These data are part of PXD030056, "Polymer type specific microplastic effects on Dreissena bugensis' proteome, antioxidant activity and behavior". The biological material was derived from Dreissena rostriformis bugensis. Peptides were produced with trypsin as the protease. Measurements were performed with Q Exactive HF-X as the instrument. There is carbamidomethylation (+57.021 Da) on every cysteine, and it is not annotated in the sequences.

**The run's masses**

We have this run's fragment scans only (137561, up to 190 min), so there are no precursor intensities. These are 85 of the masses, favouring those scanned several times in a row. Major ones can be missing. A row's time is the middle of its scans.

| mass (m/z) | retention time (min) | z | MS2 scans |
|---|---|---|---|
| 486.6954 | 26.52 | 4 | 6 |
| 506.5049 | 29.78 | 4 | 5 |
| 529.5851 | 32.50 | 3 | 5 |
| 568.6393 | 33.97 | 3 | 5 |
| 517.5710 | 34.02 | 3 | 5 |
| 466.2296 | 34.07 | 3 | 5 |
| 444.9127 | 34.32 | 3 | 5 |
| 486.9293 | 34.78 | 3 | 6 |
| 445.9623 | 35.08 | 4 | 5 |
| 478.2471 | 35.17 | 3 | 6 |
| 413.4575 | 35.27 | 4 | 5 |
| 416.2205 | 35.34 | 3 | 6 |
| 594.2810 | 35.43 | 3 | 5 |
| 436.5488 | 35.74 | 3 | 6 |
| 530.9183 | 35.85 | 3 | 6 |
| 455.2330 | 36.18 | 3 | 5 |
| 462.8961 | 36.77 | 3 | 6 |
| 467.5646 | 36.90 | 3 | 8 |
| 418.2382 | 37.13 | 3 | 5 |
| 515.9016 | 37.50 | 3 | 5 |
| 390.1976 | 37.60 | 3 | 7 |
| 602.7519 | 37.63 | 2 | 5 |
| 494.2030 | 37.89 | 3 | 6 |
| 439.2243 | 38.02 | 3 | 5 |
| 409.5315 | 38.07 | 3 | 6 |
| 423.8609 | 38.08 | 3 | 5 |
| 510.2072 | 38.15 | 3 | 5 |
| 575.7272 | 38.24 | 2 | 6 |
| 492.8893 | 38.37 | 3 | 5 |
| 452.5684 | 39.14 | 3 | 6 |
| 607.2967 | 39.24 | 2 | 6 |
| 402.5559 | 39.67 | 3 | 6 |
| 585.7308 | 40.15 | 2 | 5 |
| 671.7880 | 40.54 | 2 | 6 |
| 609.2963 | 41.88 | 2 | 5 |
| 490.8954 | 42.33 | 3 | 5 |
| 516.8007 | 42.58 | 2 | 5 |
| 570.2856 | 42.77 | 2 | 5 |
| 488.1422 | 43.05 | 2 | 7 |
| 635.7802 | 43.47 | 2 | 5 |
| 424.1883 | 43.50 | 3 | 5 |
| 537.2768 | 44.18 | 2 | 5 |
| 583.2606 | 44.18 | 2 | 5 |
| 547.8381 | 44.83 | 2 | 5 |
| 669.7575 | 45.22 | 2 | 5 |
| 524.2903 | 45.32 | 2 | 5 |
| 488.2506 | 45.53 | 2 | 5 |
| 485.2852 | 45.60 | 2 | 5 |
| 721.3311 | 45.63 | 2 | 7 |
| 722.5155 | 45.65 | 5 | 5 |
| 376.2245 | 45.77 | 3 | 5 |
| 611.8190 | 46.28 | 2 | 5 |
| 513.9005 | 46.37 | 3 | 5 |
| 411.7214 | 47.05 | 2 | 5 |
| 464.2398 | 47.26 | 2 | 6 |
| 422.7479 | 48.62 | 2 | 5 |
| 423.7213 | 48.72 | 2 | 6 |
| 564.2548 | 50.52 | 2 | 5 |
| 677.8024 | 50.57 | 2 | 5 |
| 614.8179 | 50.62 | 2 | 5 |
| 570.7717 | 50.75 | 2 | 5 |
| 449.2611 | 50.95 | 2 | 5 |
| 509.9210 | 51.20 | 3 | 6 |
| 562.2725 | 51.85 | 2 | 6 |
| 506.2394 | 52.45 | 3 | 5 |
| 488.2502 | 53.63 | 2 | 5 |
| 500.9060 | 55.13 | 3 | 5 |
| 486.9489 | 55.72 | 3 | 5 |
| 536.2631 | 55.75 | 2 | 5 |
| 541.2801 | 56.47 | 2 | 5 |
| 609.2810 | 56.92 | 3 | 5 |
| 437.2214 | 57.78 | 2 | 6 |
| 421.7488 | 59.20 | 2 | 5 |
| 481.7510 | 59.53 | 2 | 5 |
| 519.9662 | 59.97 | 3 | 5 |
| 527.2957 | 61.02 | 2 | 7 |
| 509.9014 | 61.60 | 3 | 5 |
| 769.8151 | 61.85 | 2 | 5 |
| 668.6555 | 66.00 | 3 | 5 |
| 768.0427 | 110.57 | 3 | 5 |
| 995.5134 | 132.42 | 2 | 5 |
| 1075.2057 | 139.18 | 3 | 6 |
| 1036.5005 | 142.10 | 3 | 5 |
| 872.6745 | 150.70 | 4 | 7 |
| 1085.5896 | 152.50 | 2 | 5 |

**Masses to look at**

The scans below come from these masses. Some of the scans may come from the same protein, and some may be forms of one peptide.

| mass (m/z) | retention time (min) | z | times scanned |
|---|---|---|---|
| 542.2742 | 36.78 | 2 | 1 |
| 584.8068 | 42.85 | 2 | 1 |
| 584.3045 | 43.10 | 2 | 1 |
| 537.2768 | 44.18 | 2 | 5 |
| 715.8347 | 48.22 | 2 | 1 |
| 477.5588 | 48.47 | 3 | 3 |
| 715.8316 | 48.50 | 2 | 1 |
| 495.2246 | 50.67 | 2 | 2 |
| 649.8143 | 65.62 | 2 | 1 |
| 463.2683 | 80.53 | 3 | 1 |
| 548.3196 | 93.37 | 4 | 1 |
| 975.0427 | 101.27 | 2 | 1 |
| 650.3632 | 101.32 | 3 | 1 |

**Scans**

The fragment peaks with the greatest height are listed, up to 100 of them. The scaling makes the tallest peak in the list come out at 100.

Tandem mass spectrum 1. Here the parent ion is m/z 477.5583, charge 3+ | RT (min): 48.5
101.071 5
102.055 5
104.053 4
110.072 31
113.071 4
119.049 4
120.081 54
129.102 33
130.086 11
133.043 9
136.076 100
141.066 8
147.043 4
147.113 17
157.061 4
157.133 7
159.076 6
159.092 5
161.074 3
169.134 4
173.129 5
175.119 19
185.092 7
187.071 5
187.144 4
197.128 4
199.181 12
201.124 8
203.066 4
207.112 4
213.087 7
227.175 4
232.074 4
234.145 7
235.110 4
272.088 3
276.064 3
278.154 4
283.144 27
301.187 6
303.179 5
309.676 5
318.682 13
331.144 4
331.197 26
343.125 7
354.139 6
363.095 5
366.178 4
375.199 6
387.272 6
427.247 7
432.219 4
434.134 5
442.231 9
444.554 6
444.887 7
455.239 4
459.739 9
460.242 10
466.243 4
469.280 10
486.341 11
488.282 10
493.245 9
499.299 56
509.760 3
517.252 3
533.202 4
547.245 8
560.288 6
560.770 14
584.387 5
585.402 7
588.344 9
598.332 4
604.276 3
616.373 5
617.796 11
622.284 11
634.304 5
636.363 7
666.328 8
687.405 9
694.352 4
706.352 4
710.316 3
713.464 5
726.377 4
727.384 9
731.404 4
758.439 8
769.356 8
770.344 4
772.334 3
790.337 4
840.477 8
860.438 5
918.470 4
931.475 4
Best candidate: no peptide assigned

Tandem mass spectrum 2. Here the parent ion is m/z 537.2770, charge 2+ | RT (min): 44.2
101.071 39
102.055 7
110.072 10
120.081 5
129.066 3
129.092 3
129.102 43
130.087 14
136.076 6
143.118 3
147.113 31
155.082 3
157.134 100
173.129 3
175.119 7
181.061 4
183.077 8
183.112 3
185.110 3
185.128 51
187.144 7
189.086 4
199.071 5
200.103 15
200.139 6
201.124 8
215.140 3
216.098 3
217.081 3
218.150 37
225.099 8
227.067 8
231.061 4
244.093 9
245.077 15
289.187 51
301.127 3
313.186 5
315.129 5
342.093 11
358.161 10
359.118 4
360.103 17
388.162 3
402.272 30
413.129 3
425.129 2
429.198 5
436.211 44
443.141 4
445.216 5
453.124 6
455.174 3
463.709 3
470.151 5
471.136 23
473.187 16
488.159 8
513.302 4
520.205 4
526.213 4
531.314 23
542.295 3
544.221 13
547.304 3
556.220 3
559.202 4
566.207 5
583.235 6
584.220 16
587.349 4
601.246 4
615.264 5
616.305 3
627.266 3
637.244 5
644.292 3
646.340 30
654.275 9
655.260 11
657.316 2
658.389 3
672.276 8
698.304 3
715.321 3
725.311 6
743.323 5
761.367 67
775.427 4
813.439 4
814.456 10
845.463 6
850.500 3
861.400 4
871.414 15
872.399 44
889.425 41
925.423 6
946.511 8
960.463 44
Best candidate: LAQDDELAAK (99%)
Fragment matches: 101.071 = imm Q, 102.055 = imm E, 129.102 = y1-H2O, 130.087 = y1-NH3, 147.113 = y1, 157.134 = a2, 185.128 = b2, 200.103 = AQ internal, 200.139 = y2-H2O, 201.124 = y2-NH3, 216.098 = QD-CO internal, 217.081 = DE-CO internal, 218.150 = y2, 227.067 = DE-H2O internal, 231.061 = DD internal, 244.093 = QD internal, 245.077 = DE internal, 289.187 = y3, 313.186 = b3, 315.129 = AQD internal, 342.093 = DDE-H2O internal, 358.161 = DEL internal, 359.118 = QDD internal, 360.103 = DDE internal, 402.272 = y4, 429.198 = DELA internal, 436.211 = y8-H2O++, 445.216 = y8++, 473.187 = DDEL internal, 488.159 = QDDE internal, 513.302 = y5-H2O, 526.213 = b5-NH3, 531.314 = y5, 646.340 = y6, 654.275 = b6-H2O, 655.260 = b6-NH3, 761.367 = y7, 871.414 = y8-H2O, 872.399 = y8-NH3, 889.425 = y8, 960.463 = y9

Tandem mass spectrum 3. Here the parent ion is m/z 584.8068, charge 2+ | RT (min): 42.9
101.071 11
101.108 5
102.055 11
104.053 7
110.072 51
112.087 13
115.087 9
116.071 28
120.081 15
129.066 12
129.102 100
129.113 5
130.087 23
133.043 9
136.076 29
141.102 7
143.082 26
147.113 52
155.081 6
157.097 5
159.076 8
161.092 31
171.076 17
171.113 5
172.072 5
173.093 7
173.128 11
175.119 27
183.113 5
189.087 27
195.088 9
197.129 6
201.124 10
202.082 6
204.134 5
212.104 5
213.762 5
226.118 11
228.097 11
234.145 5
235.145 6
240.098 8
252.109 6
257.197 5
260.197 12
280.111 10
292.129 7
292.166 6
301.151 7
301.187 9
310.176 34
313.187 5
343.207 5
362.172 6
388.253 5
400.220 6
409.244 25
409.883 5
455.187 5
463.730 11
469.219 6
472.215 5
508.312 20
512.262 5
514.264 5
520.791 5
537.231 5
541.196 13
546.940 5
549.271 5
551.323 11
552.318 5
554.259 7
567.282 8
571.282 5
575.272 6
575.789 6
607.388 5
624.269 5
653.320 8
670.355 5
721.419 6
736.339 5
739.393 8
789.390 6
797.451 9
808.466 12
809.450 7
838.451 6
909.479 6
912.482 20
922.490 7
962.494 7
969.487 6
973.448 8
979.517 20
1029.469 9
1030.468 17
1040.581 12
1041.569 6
Best candidate: STGNSNVVVYK at M+1 (99%)
Fragment matches: 101.108 = imm K, 129.102 = y1-H2O, 130.087 = y1-NH3, 136.076 = imm Y, 147.113 = y1, 161.092 = a2, 171.076 = b2-H2O, 189.087 = b2, 228.097 = b3-H2O, 292.166 = y2-H2O, 301.151 = SNV internal, 310.176 = y2, 313.187 = NVV internal, 400.220 = SNVV internal, 409.244 = y3, 508.312 = y4, 575.789 = prec-NH3++, 607.388 = y5, 721.419 = y6, 808.466 = y7, 922.490 = y8, 962.494 = y9-NH3, 979.517 = y9

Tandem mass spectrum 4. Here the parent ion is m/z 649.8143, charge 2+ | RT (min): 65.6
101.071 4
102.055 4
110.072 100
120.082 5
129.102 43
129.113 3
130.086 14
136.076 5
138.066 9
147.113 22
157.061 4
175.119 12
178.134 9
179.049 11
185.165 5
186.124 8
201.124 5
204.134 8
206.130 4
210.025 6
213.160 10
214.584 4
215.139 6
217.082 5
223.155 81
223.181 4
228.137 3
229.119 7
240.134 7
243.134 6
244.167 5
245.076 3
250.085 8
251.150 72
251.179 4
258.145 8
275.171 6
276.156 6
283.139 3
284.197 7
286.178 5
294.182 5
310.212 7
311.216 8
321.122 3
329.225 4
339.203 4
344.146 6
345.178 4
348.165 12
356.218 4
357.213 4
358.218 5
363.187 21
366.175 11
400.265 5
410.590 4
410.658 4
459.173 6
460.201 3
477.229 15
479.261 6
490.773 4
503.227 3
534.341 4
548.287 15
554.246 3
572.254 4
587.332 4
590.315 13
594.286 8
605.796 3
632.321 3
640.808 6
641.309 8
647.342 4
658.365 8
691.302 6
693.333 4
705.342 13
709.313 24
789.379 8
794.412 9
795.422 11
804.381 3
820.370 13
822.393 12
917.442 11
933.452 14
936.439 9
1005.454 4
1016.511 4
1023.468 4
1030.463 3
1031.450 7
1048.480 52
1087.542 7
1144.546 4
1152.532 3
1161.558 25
Best candidate: HLDLDDLNSEK (99%)
Fragment matches: 102.055 = imm E, 110.072 = imm H, 129.102 = y1-H2O, 130.086 = y1-NH3, 147.113 = y1, 201.124 = LD-CO internal, 217.082 = SE internal, 223.155 = a2, 229.119 = LD internal, 251.150 = b2, 258.145 = y2-H2O, 276.156 = y2, 344.146 = DLD internal, 345.178 = y3-H2O, 348.165 = b3-H2O, 363.187 = y3, 366.175 = b3, 459.173 = DLDD internal, 460.201 = y4-NH3, 477.229 = y4, 479.261 = b4, 503.227 = b9-H2O++, 590.315 = y5, 594.286 = b5, 640.808 = prec-H2O++, 641.309 = prec-NH3++, 691.302 = b6-H2O, 705.342 = y6, 709.313 = b6, 804.381 = b7-H2O, 820.370 = y7, 822.393 = b7, 933.452 = y8, 936.439 = b8, 1005.454 = b9-H2O, 1023.468 = b9, 1030.463 = y9-H2O, 1031.450 = y9-NH3, 1048.480 = y9, 1144.546 = y10-NH3, 1152.532 = b10, 1161.558 = y10

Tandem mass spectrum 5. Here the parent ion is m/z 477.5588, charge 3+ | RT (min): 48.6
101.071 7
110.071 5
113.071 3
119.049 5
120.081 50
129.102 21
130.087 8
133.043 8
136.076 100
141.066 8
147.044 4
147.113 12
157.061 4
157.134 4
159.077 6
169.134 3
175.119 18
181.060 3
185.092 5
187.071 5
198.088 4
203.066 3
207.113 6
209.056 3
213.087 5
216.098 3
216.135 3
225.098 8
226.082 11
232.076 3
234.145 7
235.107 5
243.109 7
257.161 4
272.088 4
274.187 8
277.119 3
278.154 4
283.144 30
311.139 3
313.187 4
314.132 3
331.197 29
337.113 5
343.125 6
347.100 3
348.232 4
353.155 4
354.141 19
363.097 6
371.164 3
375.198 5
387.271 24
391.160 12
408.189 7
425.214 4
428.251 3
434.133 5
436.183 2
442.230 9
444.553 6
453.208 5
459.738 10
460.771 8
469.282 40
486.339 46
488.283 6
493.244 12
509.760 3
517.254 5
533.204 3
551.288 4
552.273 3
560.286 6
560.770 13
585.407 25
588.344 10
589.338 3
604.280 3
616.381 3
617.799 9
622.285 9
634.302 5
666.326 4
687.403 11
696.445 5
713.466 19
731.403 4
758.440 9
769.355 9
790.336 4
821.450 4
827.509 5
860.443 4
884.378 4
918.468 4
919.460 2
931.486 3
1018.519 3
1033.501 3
Best candidate: YFSDCAVKD[Methyl]PSK (85%)
Fragment matches: 120.081 = imm F, 129.102 = y1-H2O, 130.087 = y1-NH3, 133.043 = imm C(cam), 136.076 = imm Y, 147.113 = y1, 216.135 = y2-H2O, 234.145 = y2, 283.144 = a2, 311.139 = b2, 313.187 = y3-H2O, 314.132 = D[Methyl]PS internal, 331.197 = y3, 347.100 = DCA internal, 363.097 = SDC internal, 428.251 = AVKD[Methyl] internal, 434.133 = SDCA internal, 442.230 = y4-H2O, 459.738 = y8++, 517.254 = y9++, 560.770 = y10++, 634.302 = y11++, 687.403 = y6, 758.440 = y7, 918.468 = y8, 1033.501 = y9

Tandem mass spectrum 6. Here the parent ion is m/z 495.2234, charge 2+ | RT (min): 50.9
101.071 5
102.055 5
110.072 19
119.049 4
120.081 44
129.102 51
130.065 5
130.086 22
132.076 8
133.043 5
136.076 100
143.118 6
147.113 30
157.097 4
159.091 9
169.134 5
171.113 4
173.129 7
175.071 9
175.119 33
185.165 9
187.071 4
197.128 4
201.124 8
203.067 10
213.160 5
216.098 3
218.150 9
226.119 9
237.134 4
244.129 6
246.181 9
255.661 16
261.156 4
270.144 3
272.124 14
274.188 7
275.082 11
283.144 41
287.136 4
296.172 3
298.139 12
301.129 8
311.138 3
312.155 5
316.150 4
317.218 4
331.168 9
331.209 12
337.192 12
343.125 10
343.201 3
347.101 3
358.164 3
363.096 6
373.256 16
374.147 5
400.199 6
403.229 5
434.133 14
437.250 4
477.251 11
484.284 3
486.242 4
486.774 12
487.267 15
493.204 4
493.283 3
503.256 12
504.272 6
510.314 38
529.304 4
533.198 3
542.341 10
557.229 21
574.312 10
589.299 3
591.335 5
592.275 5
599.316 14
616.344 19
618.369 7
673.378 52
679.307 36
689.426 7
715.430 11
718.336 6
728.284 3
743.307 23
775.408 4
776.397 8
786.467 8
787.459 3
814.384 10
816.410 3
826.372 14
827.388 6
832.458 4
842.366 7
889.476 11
Relative to scan 5, the neutral mass is about 441.22 Da lighter. Shared peaks include that scan's b2 and y1. Moved by the same mass: that scan's y6 to 246.181 (y2 here), y7 to 317.218 (y3 here), y8 to 477.251 (y4 here), y9 to 592.275 (y5 here).
Best candidate: YFSDCAVK (99%)
Fragment matches: 120.081 = imm F, 129.102 = y1-H2O, 130.086 = y1-NH3, 133.043 = imm C(cam), 136.076 = imm Y, 147.113 = y1, 246.181 = y2, 283.144 = a2, 311.138 = b2, 317.218 = y3, 347.101 = DCA internal, 363.096 = SDC internal, 434.133 = SDCA internal, 477.251 = y4, 592.275 = y5, 679.307 = y6, 826.372 = y7

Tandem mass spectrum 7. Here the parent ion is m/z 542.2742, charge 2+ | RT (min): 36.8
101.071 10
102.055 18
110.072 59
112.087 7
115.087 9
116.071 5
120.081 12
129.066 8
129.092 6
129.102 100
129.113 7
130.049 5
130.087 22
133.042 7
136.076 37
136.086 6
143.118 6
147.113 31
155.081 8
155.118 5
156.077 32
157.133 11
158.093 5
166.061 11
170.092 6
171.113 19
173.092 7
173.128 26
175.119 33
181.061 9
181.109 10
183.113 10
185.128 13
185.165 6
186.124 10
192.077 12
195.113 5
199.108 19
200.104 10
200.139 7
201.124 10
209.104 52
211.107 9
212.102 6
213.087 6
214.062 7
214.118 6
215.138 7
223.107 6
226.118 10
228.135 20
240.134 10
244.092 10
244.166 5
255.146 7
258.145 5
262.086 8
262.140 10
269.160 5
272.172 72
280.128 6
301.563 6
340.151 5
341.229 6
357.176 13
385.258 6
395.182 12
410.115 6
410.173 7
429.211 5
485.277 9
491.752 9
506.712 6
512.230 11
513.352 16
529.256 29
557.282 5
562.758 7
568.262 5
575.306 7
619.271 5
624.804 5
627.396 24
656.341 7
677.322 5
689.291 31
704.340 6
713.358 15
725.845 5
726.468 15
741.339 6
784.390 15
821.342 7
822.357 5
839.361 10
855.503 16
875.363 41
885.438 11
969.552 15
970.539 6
Best candidate: TPTAGAQTSLH (90%)
Fragment matches: 101.071 = imm Q, 110.072 = imm H, 156.077 = y1, 171.113 = a2, 199.108 = b2, 269.160 = y2, 357.176 = y7++, 491.752 = y10++, 568.262 = y5-NH3, 656.341 = y6, 713.358 = y7, 784.390 = y8, 885.438 = y9

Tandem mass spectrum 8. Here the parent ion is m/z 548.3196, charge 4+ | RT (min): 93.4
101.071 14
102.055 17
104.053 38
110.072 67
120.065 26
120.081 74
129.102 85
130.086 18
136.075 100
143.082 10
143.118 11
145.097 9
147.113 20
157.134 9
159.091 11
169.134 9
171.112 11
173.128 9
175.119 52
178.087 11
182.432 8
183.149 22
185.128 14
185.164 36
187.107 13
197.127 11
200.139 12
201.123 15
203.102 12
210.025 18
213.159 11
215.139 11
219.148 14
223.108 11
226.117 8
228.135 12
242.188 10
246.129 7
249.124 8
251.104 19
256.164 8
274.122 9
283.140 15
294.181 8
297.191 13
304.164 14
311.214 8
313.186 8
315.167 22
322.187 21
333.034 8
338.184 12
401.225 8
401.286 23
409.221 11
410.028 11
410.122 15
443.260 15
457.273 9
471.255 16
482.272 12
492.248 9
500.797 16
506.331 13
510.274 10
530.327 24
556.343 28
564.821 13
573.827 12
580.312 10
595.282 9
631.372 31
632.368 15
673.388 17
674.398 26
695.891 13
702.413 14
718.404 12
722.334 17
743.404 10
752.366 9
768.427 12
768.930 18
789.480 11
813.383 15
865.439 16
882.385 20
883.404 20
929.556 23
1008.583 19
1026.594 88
Best candidate: LKGTGVVTASLHPGAVATELLR (98%)
Fragment matches: 102.055 = imm E, 110.072 = imm H, 175.119 = y1, 226.117 = PGA internal, 228.135 = GAV internal, 242.188 = b2, 256.164 = GVV internal, 315.167 = GTGV internal, 338.184 = SLH internal, 401.286 = y3, 409.221 = ASLH internal, 457.273 = b5, 530.327 = y4, 556.343 = b6, 573.827 = b12-H2O++, 631.372 = y5, 673.388 = y13-H2O++, 702.413 = y6, 768.427 = y15++, 768.930 = y15++ M+1, 929.556 = y9, 1008.583 = b21++, 1026.594 = y10

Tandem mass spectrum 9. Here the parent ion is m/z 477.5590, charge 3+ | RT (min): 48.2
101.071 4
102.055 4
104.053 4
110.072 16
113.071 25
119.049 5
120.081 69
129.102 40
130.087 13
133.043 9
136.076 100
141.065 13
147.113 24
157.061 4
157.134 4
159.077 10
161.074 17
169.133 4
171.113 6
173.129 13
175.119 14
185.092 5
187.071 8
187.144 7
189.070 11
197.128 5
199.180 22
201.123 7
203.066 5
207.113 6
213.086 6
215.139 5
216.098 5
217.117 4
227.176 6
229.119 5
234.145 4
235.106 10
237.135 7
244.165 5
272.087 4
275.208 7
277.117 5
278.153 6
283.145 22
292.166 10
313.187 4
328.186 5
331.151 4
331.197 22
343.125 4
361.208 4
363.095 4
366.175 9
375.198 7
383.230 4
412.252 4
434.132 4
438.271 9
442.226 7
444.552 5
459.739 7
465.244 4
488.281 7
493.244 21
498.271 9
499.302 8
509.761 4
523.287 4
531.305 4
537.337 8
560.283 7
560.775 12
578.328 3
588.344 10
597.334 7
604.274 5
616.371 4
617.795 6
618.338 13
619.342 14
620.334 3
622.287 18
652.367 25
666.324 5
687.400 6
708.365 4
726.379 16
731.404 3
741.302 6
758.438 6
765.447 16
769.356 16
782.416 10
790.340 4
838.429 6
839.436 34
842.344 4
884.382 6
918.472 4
Same precursor as scan 5 and at about the same time. Shared peaks include that scan's y1, y2, y3, y6, y7, y8, y8++ and y10++.
Best candidate: YFSDCAVKD[Methyl]PSK (70%) or YFSDCAVK[Methyl]DPSK (5%)
The fragments leave the site open.
Fragment matches (first sequence): 120.081 = imm F, 129.102 = y1-H2O, 130.087 = y1-NH3, 133.043 = imm C(cam), 136.076 = imm Y, 147.113 = y1, 217.117 = y2-NH3, 234.145 = y2, 283.145 = a2, 313.187 = y3-H2O, 331.197 = y3, 363.095 = SDC internal, 434.132 = SDCA internal, 442.226 = y4-H2O, 459.739 = y8++, 560.775 = y10++, 588.344 = y5, 687.400 = y6, 758.438 = y7, 918.472 = y8

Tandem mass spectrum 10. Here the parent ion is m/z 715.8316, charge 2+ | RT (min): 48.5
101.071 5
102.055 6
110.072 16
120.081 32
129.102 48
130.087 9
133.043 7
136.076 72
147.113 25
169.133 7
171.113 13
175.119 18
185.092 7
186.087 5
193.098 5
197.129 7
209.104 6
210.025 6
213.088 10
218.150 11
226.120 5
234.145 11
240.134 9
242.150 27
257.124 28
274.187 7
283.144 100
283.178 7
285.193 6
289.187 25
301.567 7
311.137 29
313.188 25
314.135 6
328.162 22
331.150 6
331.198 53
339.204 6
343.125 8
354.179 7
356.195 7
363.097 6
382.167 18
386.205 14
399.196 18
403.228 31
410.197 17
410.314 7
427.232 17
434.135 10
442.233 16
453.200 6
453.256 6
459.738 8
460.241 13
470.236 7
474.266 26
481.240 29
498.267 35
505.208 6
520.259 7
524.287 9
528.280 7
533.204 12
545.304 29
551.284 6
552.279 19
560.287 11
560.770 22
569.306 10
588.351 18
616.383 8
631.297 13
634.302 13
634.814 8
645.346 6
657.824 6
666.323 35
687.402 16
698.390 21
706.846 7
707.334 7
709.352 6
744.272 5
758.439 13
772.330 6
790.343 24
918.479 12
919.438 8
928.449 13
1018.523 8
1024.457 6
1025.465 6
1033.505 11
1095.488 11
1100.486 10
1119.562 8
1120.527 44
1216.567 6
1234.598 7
Same neutral mass and time as scan 5, whose y3, y6, y7, y8, y8++, y9, y10++ and y11++ recur. So this is probably the same peptide, though this scan can't settle it alone.
Best candidate: unknown

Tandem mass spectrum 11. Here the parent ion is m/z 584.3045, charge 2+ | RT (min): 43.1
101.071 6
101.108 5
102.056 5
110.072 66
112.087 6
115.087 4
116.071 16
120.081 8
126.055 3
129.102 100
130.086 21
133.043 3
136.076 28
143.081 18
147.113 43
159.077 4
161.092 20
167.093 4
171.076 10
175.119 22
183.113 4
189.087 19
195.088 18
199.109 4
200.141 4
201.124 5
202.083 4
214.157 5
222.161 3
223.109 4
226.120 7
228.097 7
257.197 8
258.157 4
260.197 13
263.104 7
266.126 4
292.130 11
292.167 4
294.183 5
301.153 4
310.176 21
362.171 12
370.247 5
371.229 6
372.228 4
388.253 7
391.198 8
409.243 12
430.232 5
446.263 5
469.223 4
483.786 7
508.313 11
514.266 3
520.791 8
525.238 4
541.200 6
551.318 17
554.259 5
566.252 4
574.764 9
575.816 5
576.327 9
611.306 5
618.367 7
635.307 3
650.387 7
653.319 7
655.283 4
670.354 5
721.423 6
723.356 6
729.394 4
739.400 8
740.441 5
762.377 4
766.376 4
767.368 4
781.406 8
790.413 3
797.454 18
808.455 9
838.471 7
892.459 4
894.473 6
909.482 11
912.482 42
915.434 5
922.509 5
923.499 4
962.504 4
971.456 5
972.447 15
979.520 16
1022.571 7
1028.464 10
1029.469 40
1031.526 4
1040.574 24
Best candidate: STGNSNVVVYK (99%)
Fragment matches: 101.108 = imm K, 129.102 = y1-H2O, 130.086 = y1-NH3, 136.076 = imm Y, 147.113 = y1, 161.092 = a2, 171.076 = b2-H2O, 189.087 = b2, 228.097 = b3-H2O, 292.167 = y2-H2O, 301.153 = SNV internal, 310.176 = y2, 409.243 = y3, 508.313 = y4, 721.423 = y6, 808.455 = y7, 979.520 = y9

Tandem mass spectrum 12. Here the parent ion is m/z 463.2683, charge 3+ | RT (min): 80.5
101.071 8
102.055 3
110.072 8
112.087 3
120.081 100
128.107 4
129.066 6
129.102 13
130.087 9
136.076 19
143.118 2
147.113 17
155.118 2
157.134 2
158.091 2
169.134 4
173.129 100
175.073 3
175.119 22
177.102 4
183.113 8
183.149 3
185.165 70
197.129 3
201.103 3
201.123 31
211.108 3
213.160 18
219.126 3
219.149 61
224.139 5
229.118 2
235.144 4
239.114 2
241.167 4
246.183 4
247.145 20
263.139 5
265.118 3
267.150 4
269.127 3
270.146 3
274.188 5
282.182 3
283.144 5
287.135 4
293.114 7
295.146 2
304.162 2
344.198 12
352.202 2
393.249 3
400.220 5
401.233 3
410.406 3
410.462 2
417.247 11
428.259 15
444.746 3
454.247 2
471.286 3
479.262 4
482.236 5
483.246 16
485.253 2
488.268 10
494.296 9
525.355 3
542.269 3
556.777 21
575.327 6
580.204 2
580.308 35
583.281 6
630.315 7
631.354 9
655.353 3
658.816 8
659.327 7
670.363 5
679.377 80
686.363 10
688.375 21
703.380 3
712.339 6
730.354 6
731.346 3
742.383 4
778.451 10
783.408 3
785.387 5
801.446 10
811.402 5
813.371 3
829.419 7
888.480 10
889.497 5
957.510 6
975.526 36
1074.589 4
Best candidate: IVTVSSLGHTFVK (99%)
Fragment matches: 110.072 = imm H, 120.081 = imm F, 129.102 = y1-H2O, 130.087 = y1-NH3, 147.113 = y1, 185.165 = a2, 197.129 = y3++, 213.160 = b2, 246.183 = y2, 393.249 = y3, 401.233 = y7++, 444.746 = y8++, 479.262 = y9-H2O++, 485.253 = HTFV internal, 488.268 = y9++, 494.296 = y4, 631.354 = y5, 670.363 = y6-H2O, 688.375 = y6, 801.446 = y7, 888.480 = y8, 957.510 = y9-H2O, 975.526 = y9, 1074.589 = y10

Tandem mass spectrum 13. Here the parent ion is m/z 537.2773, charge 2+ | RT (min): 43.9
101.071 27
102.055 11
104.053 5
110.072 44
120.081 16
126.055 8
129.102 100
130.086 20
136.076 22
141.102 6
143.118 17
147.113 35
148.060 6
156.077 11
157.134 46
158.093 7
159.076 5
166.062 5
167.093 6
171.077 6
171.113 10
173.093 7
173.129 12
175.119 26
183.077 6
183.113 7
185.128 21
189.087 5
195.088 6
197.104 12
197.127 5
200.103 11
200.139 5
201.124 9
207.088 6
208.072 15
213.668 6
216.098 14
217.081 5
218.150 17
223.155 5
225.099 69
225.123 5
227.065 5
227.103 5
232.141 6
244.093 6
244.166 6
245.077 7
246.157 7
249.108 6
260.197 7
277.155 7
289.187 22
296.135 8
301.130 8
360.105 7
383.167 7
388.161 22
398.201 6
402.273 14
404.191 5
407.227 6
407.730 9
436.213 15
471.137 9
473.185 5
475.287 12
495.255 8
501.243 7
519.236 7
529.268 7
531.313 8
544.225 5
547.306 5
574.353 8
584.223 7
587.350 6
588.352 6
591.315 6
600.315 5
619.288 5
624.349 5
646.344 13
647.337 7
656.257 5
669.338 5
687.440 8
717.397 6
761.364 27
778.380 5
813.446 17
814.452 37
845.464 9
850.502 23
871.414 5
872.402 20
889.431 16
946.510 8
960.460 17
The same precursor as scan 2 and at about the same time. Recurring here: scan 2's y2, y3, y4, y5, y6, y7, y8 and y9.
Best candidate: LAQDDELAAK (99%)
Fragment matches: 101.071 = imm Q, 102.055 = imm E, 129.102 = y1-H2O, 130.086 = y1-NH3, 147.113 = y1, 157.134 = a2, 185.128 = b2, 200.139 = y2-H2O, 201.124 = y2-NH3, 218.150 = y2, 289.187 = y3, 360.105 = DDE internal, 402.273 = y4, 436.213 = y8-H2O++, 473.185 = DDEL internal, 531.313 = y5, 646.344 = y6, 761.364 = y7, 871.414 = y8-H2O, 872.402 = y8-NH3, 889.431 = y8, 960.460 = y9

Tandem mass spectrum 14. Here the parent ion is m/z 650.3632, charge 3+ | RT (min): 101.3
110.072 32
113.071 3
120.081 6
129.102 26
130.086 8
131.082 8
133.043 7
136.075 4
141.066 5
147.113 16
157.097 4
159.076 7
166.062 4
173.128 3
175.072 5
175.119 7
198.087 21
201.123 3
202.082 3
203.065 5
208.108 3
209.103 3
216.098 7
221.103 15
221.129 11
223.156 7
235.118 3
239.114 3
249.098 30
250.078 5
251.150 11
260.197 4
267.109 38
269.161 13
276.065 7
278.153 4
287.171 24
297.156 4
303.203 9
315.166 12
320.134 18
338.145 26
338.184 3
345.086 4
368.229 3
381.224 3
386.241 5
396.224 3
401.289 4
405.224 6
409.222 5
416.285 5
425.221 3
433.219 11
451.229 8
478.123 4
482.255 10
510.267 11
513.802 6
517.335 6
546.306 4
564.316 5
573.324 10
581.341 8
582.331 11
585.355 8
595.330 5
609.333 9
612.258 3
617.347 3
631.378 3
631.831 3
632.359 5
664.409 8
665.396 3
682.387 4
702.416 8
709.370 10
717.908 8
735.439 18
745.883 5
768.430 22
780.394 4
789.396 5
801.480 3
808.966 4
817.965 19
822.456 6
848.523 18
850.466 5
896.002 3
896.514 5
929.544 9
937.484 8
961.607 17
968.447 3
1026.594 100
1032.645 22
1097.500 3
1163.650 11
Against scan 8, this peptide measures about 241.18 Da lighter. Shared peaks include scan 8's y1, y3, y5, y6, y9, y10 and y15++. Shifted by that mass: scan 8's b5 to 216.098 (b3 here), b6 to 315.166 (b4 here).
Best candidate: GTGVVTASLHPGAVATELLR (99%)
Fragment matches: 110.072 = imm H, 131.082 = a2, 141.066 = b2-H2O, 159.076 = b2, 175.119 = y1, 198.087 = b3-H2O, 216.098 = b3, 287.171 = a4, 297.156 = b4-H2O, 315.166 = b4, 338.184 = SLH internal, 396.224 = b5-H2O, 401.289 = y3, 405.224 = LHPG internal, 409.222 = ASLH internal, 513.802 = y10++, 573.324 = y11-H2O++, 582.331 = y11++, 631.378 = y5, 682.387 = y13++, 702.416 = y6, 717.908 = y14++, 768.430 = y15++, 801.480 = y7, 808.966 = y16-H2O++, 817.965 = y16++, 896.002 = y18++, 929.544 = y9, 1026.594 = y10, 1163.650 = y11
Probable second peptide in the scan: EHALLAFTLGVK (2+), giving 147.113 = y1, 267.109 = b2, 303.203 = y3, 338.145 = b3, 416.285 = y4, 451.229 = b4, 517.335 = y5, 564.316 = b5, 735.439 = y7, 848.523 = y8, 961.607 = y9, 1032.645 = y10

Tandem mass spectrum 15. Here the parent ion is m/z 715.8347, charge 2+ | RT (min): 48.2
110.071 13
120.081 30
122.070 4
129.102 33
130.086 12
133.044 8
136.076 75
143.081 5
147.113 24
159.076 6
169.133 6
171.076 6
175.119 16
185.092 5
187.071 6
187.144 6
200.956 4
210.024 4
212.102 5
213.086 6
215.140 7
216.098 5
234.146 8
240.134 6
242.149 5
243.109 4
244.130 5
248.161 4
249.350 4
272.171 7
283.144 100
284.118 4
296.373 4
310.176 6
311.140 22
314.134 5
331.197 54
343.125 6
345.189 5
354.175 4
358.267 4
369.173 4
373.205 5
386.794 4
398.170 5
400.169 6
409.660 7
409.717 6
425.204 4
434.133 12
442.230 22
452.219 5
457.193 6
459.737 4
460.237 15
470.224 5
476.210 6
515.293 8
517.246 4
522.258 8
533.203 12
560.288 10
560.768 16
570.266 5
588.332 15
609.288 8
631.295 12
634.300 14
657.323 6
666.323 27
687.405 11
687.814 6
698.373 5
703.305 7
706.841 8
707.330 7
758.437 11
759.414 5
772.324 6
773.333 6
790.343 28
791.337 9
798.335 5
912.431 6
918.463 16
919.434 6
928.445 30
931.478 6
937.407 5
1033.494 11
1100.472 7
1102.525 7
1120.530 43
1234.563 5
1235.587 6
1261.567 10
The same neutral mass and time as scan 5, whose y6, y7, y8, y8++, y9, y9++, y10++ and y11++ are here too. So it is probably the same peptide, although on its own this scan gives no match.
Best candidate: unidentified

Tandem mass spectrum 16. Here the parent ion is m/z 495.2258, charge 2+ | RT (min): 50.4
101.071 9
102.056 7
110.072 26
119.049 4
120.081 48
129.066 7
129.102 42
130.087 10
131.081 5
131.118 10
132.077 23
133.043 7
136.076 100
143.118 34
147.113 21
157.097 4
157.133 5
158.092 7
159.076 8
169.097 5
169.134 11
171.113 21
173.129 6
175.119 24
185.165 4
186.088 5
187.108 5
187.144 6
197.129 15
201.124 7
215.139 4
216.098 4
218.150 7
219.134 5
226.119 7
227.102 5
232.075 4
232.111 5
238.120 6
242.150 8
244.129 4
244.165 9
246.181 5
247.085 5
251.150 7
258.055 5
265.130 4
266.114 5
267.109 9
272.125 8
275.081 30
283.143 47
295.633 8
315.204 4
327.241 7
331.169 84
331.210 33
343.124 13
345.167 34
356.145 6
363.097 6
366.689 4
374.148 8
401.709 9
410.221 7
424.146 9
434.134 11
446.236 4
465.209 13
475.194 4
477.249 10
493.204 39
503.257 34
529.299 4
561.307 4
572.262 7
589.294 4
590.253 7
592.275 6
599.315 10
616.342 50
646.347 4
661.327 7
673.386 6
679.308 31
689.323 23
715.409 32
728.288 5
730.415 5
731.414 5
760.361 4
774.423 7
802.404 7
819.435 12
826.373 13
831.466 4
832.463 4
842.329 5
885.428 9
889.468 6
The same precursor as scan 6. Recurring here: scan 6's y1, y2, y4, y5, y6 and y7.
Best candidate: YFSDCAVK (99%)
Fragment matches: 120.081 = imm F, 129.102 = y1-H2O, 130.087 = y1-NH3, 133.043 = imm C(cam), 136.076 = imm Y, 147.113 = y1, 246.181 = y2, 283.143 = a2, 363.097 = SDC internal, 434.134 = SDCA internal, 477.249 = y4, 592.275 = y5, 679.308 = y6, 826.373 = y7

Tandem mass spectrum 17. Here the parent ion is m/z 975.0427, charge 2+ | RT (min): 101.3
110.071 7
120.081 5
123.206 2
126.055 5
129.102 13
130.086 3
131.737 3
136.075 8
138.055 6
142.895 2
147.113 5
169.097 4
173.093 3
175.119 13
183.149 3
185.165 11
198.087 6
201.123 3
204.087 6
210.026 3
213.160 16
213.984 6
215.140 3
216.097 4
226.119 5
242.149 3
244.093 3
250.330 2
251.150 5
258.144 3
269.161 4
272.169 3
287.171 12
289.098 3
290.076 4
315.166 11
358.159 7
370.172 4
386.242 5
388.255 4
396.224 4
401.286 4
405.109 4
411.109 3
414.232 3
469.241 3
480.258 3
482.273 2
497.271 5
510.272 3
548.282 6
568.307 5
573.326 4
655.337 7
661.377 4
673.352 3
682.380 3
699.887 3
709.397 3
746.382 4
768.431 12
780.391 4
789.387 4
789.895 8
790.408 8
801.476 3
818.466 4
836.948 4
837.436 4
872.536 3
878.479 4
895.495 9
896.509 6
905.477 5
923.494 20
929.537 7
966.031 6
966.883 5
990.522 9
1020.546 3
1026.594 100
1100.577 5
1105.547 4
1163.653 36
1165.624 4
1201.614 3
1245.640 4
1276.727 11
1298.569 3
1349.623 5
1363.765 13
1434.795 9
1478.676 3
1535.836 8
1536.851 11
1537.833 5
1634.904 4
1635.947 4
Same neutral mass as scan 14, in a different charge state and at about the same time. The peaks in common include scan 14's y1, y3, y7, y9, y10, y11, y13++ and y15++.
Best candidate: GTGVVTASLHPGAVATELLR (99%)
Fragment matches: 110.071 = imm H, 173.093 = TA internal, 175.119 = y1, 198.087 = b3-H2O, 201.123 = VT internal, 216.097 = b3, 226.119 = PGA internal, 242.149 = AVA internal, 251.150 = LH internal, 258.144 = TGV internal, 287.171 = a4, 315.166 = b4, 386.242 = a5, 396.224 = b5-H2O, 401.286 = y3, 414.232 = b5, 497.271 = b6-H2O, 568.307 = b7-H2O, 573.326 = y11-H2O++, 655.337 = b8-H2O, 673.352 = b8, 682.380 = y13++, 709.397 = y14-NH3++, 768.431 = y15++, 801.476 = y7, 895.495 = a10, 905.477 = b10-H2O, 923.494 = b10, 929.537 = y9, 966.031 = prec-H2O++, 1020.546 = b11, 1026.594 = y10, 1163.653 = y11, 1276.727 = y12, 1363.765 = y13, 1434.795 = y14, 1535.836 = y15, 1536.851 = y15 M+1, 1634.904 = y16
Probable second peptide in the scan: IVVCEDEDTVEICGALK (2+), giving 147.113 = y1, 213.160 = b2, 388.255 = y4, 548.282 = y5, 790.408 = y7, 990.522 = y9, 1105.547 = y10, 1349.623 = y12

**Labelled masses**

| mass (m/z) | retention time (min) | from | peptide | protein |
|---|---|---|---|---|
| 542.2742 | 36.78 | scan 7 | TPTAGAQTSLH | Uncharacterized protein (A0A9D4LBE4) |
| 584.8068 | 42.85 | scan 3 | STGNSNVVVYK at M+1 | Uncharacterized protein (A0A9D4LBE4) |
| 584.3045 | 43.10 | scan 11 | STGNSNVVVYK | Uncharacterized protein (A0A9D4LBE4) |
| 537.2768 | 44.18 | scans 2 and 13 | LAQDDELAAK | Uncharacterized protein (A0A9D4LBE4) |
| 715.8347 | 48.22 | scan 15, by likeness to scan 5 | YFSDCAVKD[Methyl]PSK | Uncharacterized protein (A0A9D4LBE4) |
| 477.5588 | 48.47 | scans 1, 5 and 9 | YFSDCAVKD[Methyl]PSK | Uncharacterized protein (A0A9D4LBE4) |
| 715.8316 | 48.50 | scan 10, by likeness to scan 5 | YFSDCAVKD[Methyl]PSK | Uncharacterized protein (A0A9D4LBE4) |
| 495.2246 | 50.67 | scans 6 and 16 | YFSDCAVK | Uncharacterized protein (A0A9D4LBE4) |
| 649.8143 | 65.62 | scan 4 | HLDLDDLNSEK | Uncharacterized protein (A0A9D4LBE4) |
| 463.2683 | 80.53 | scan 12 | IVTVSSLGHTFVK | Uncharacterized protein (A0A9D4LBE4) |
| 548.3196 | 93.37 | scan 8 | LKGTGVVTASLHPGAVATELLR | Uncharacterized protein (A0A9D4LBE4) |
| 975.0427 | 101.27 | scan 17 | GTGVVTASLHPGAVATELLR | Uncharacterized protein (A0A9D4LBE4) |
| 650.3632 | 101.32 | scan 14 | GTGVVTASLHPGAVATELLR | Uncharacterized protein (A0A9D4LBE4) |

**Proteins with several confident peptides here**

- Scans 2, 3, 4, 5, 6, 7, 8, 11, 12, 13, 14, 16 and 17: 9 peptides of Uncharacterized protein (DPMN_097596, A0A9D4LBE4, Dreissena polymorpha). These scans cover residues 99-109, 183-206, 232-253, 280-290 and 304-325 of its 338 residues. Scan 9 may belong here too.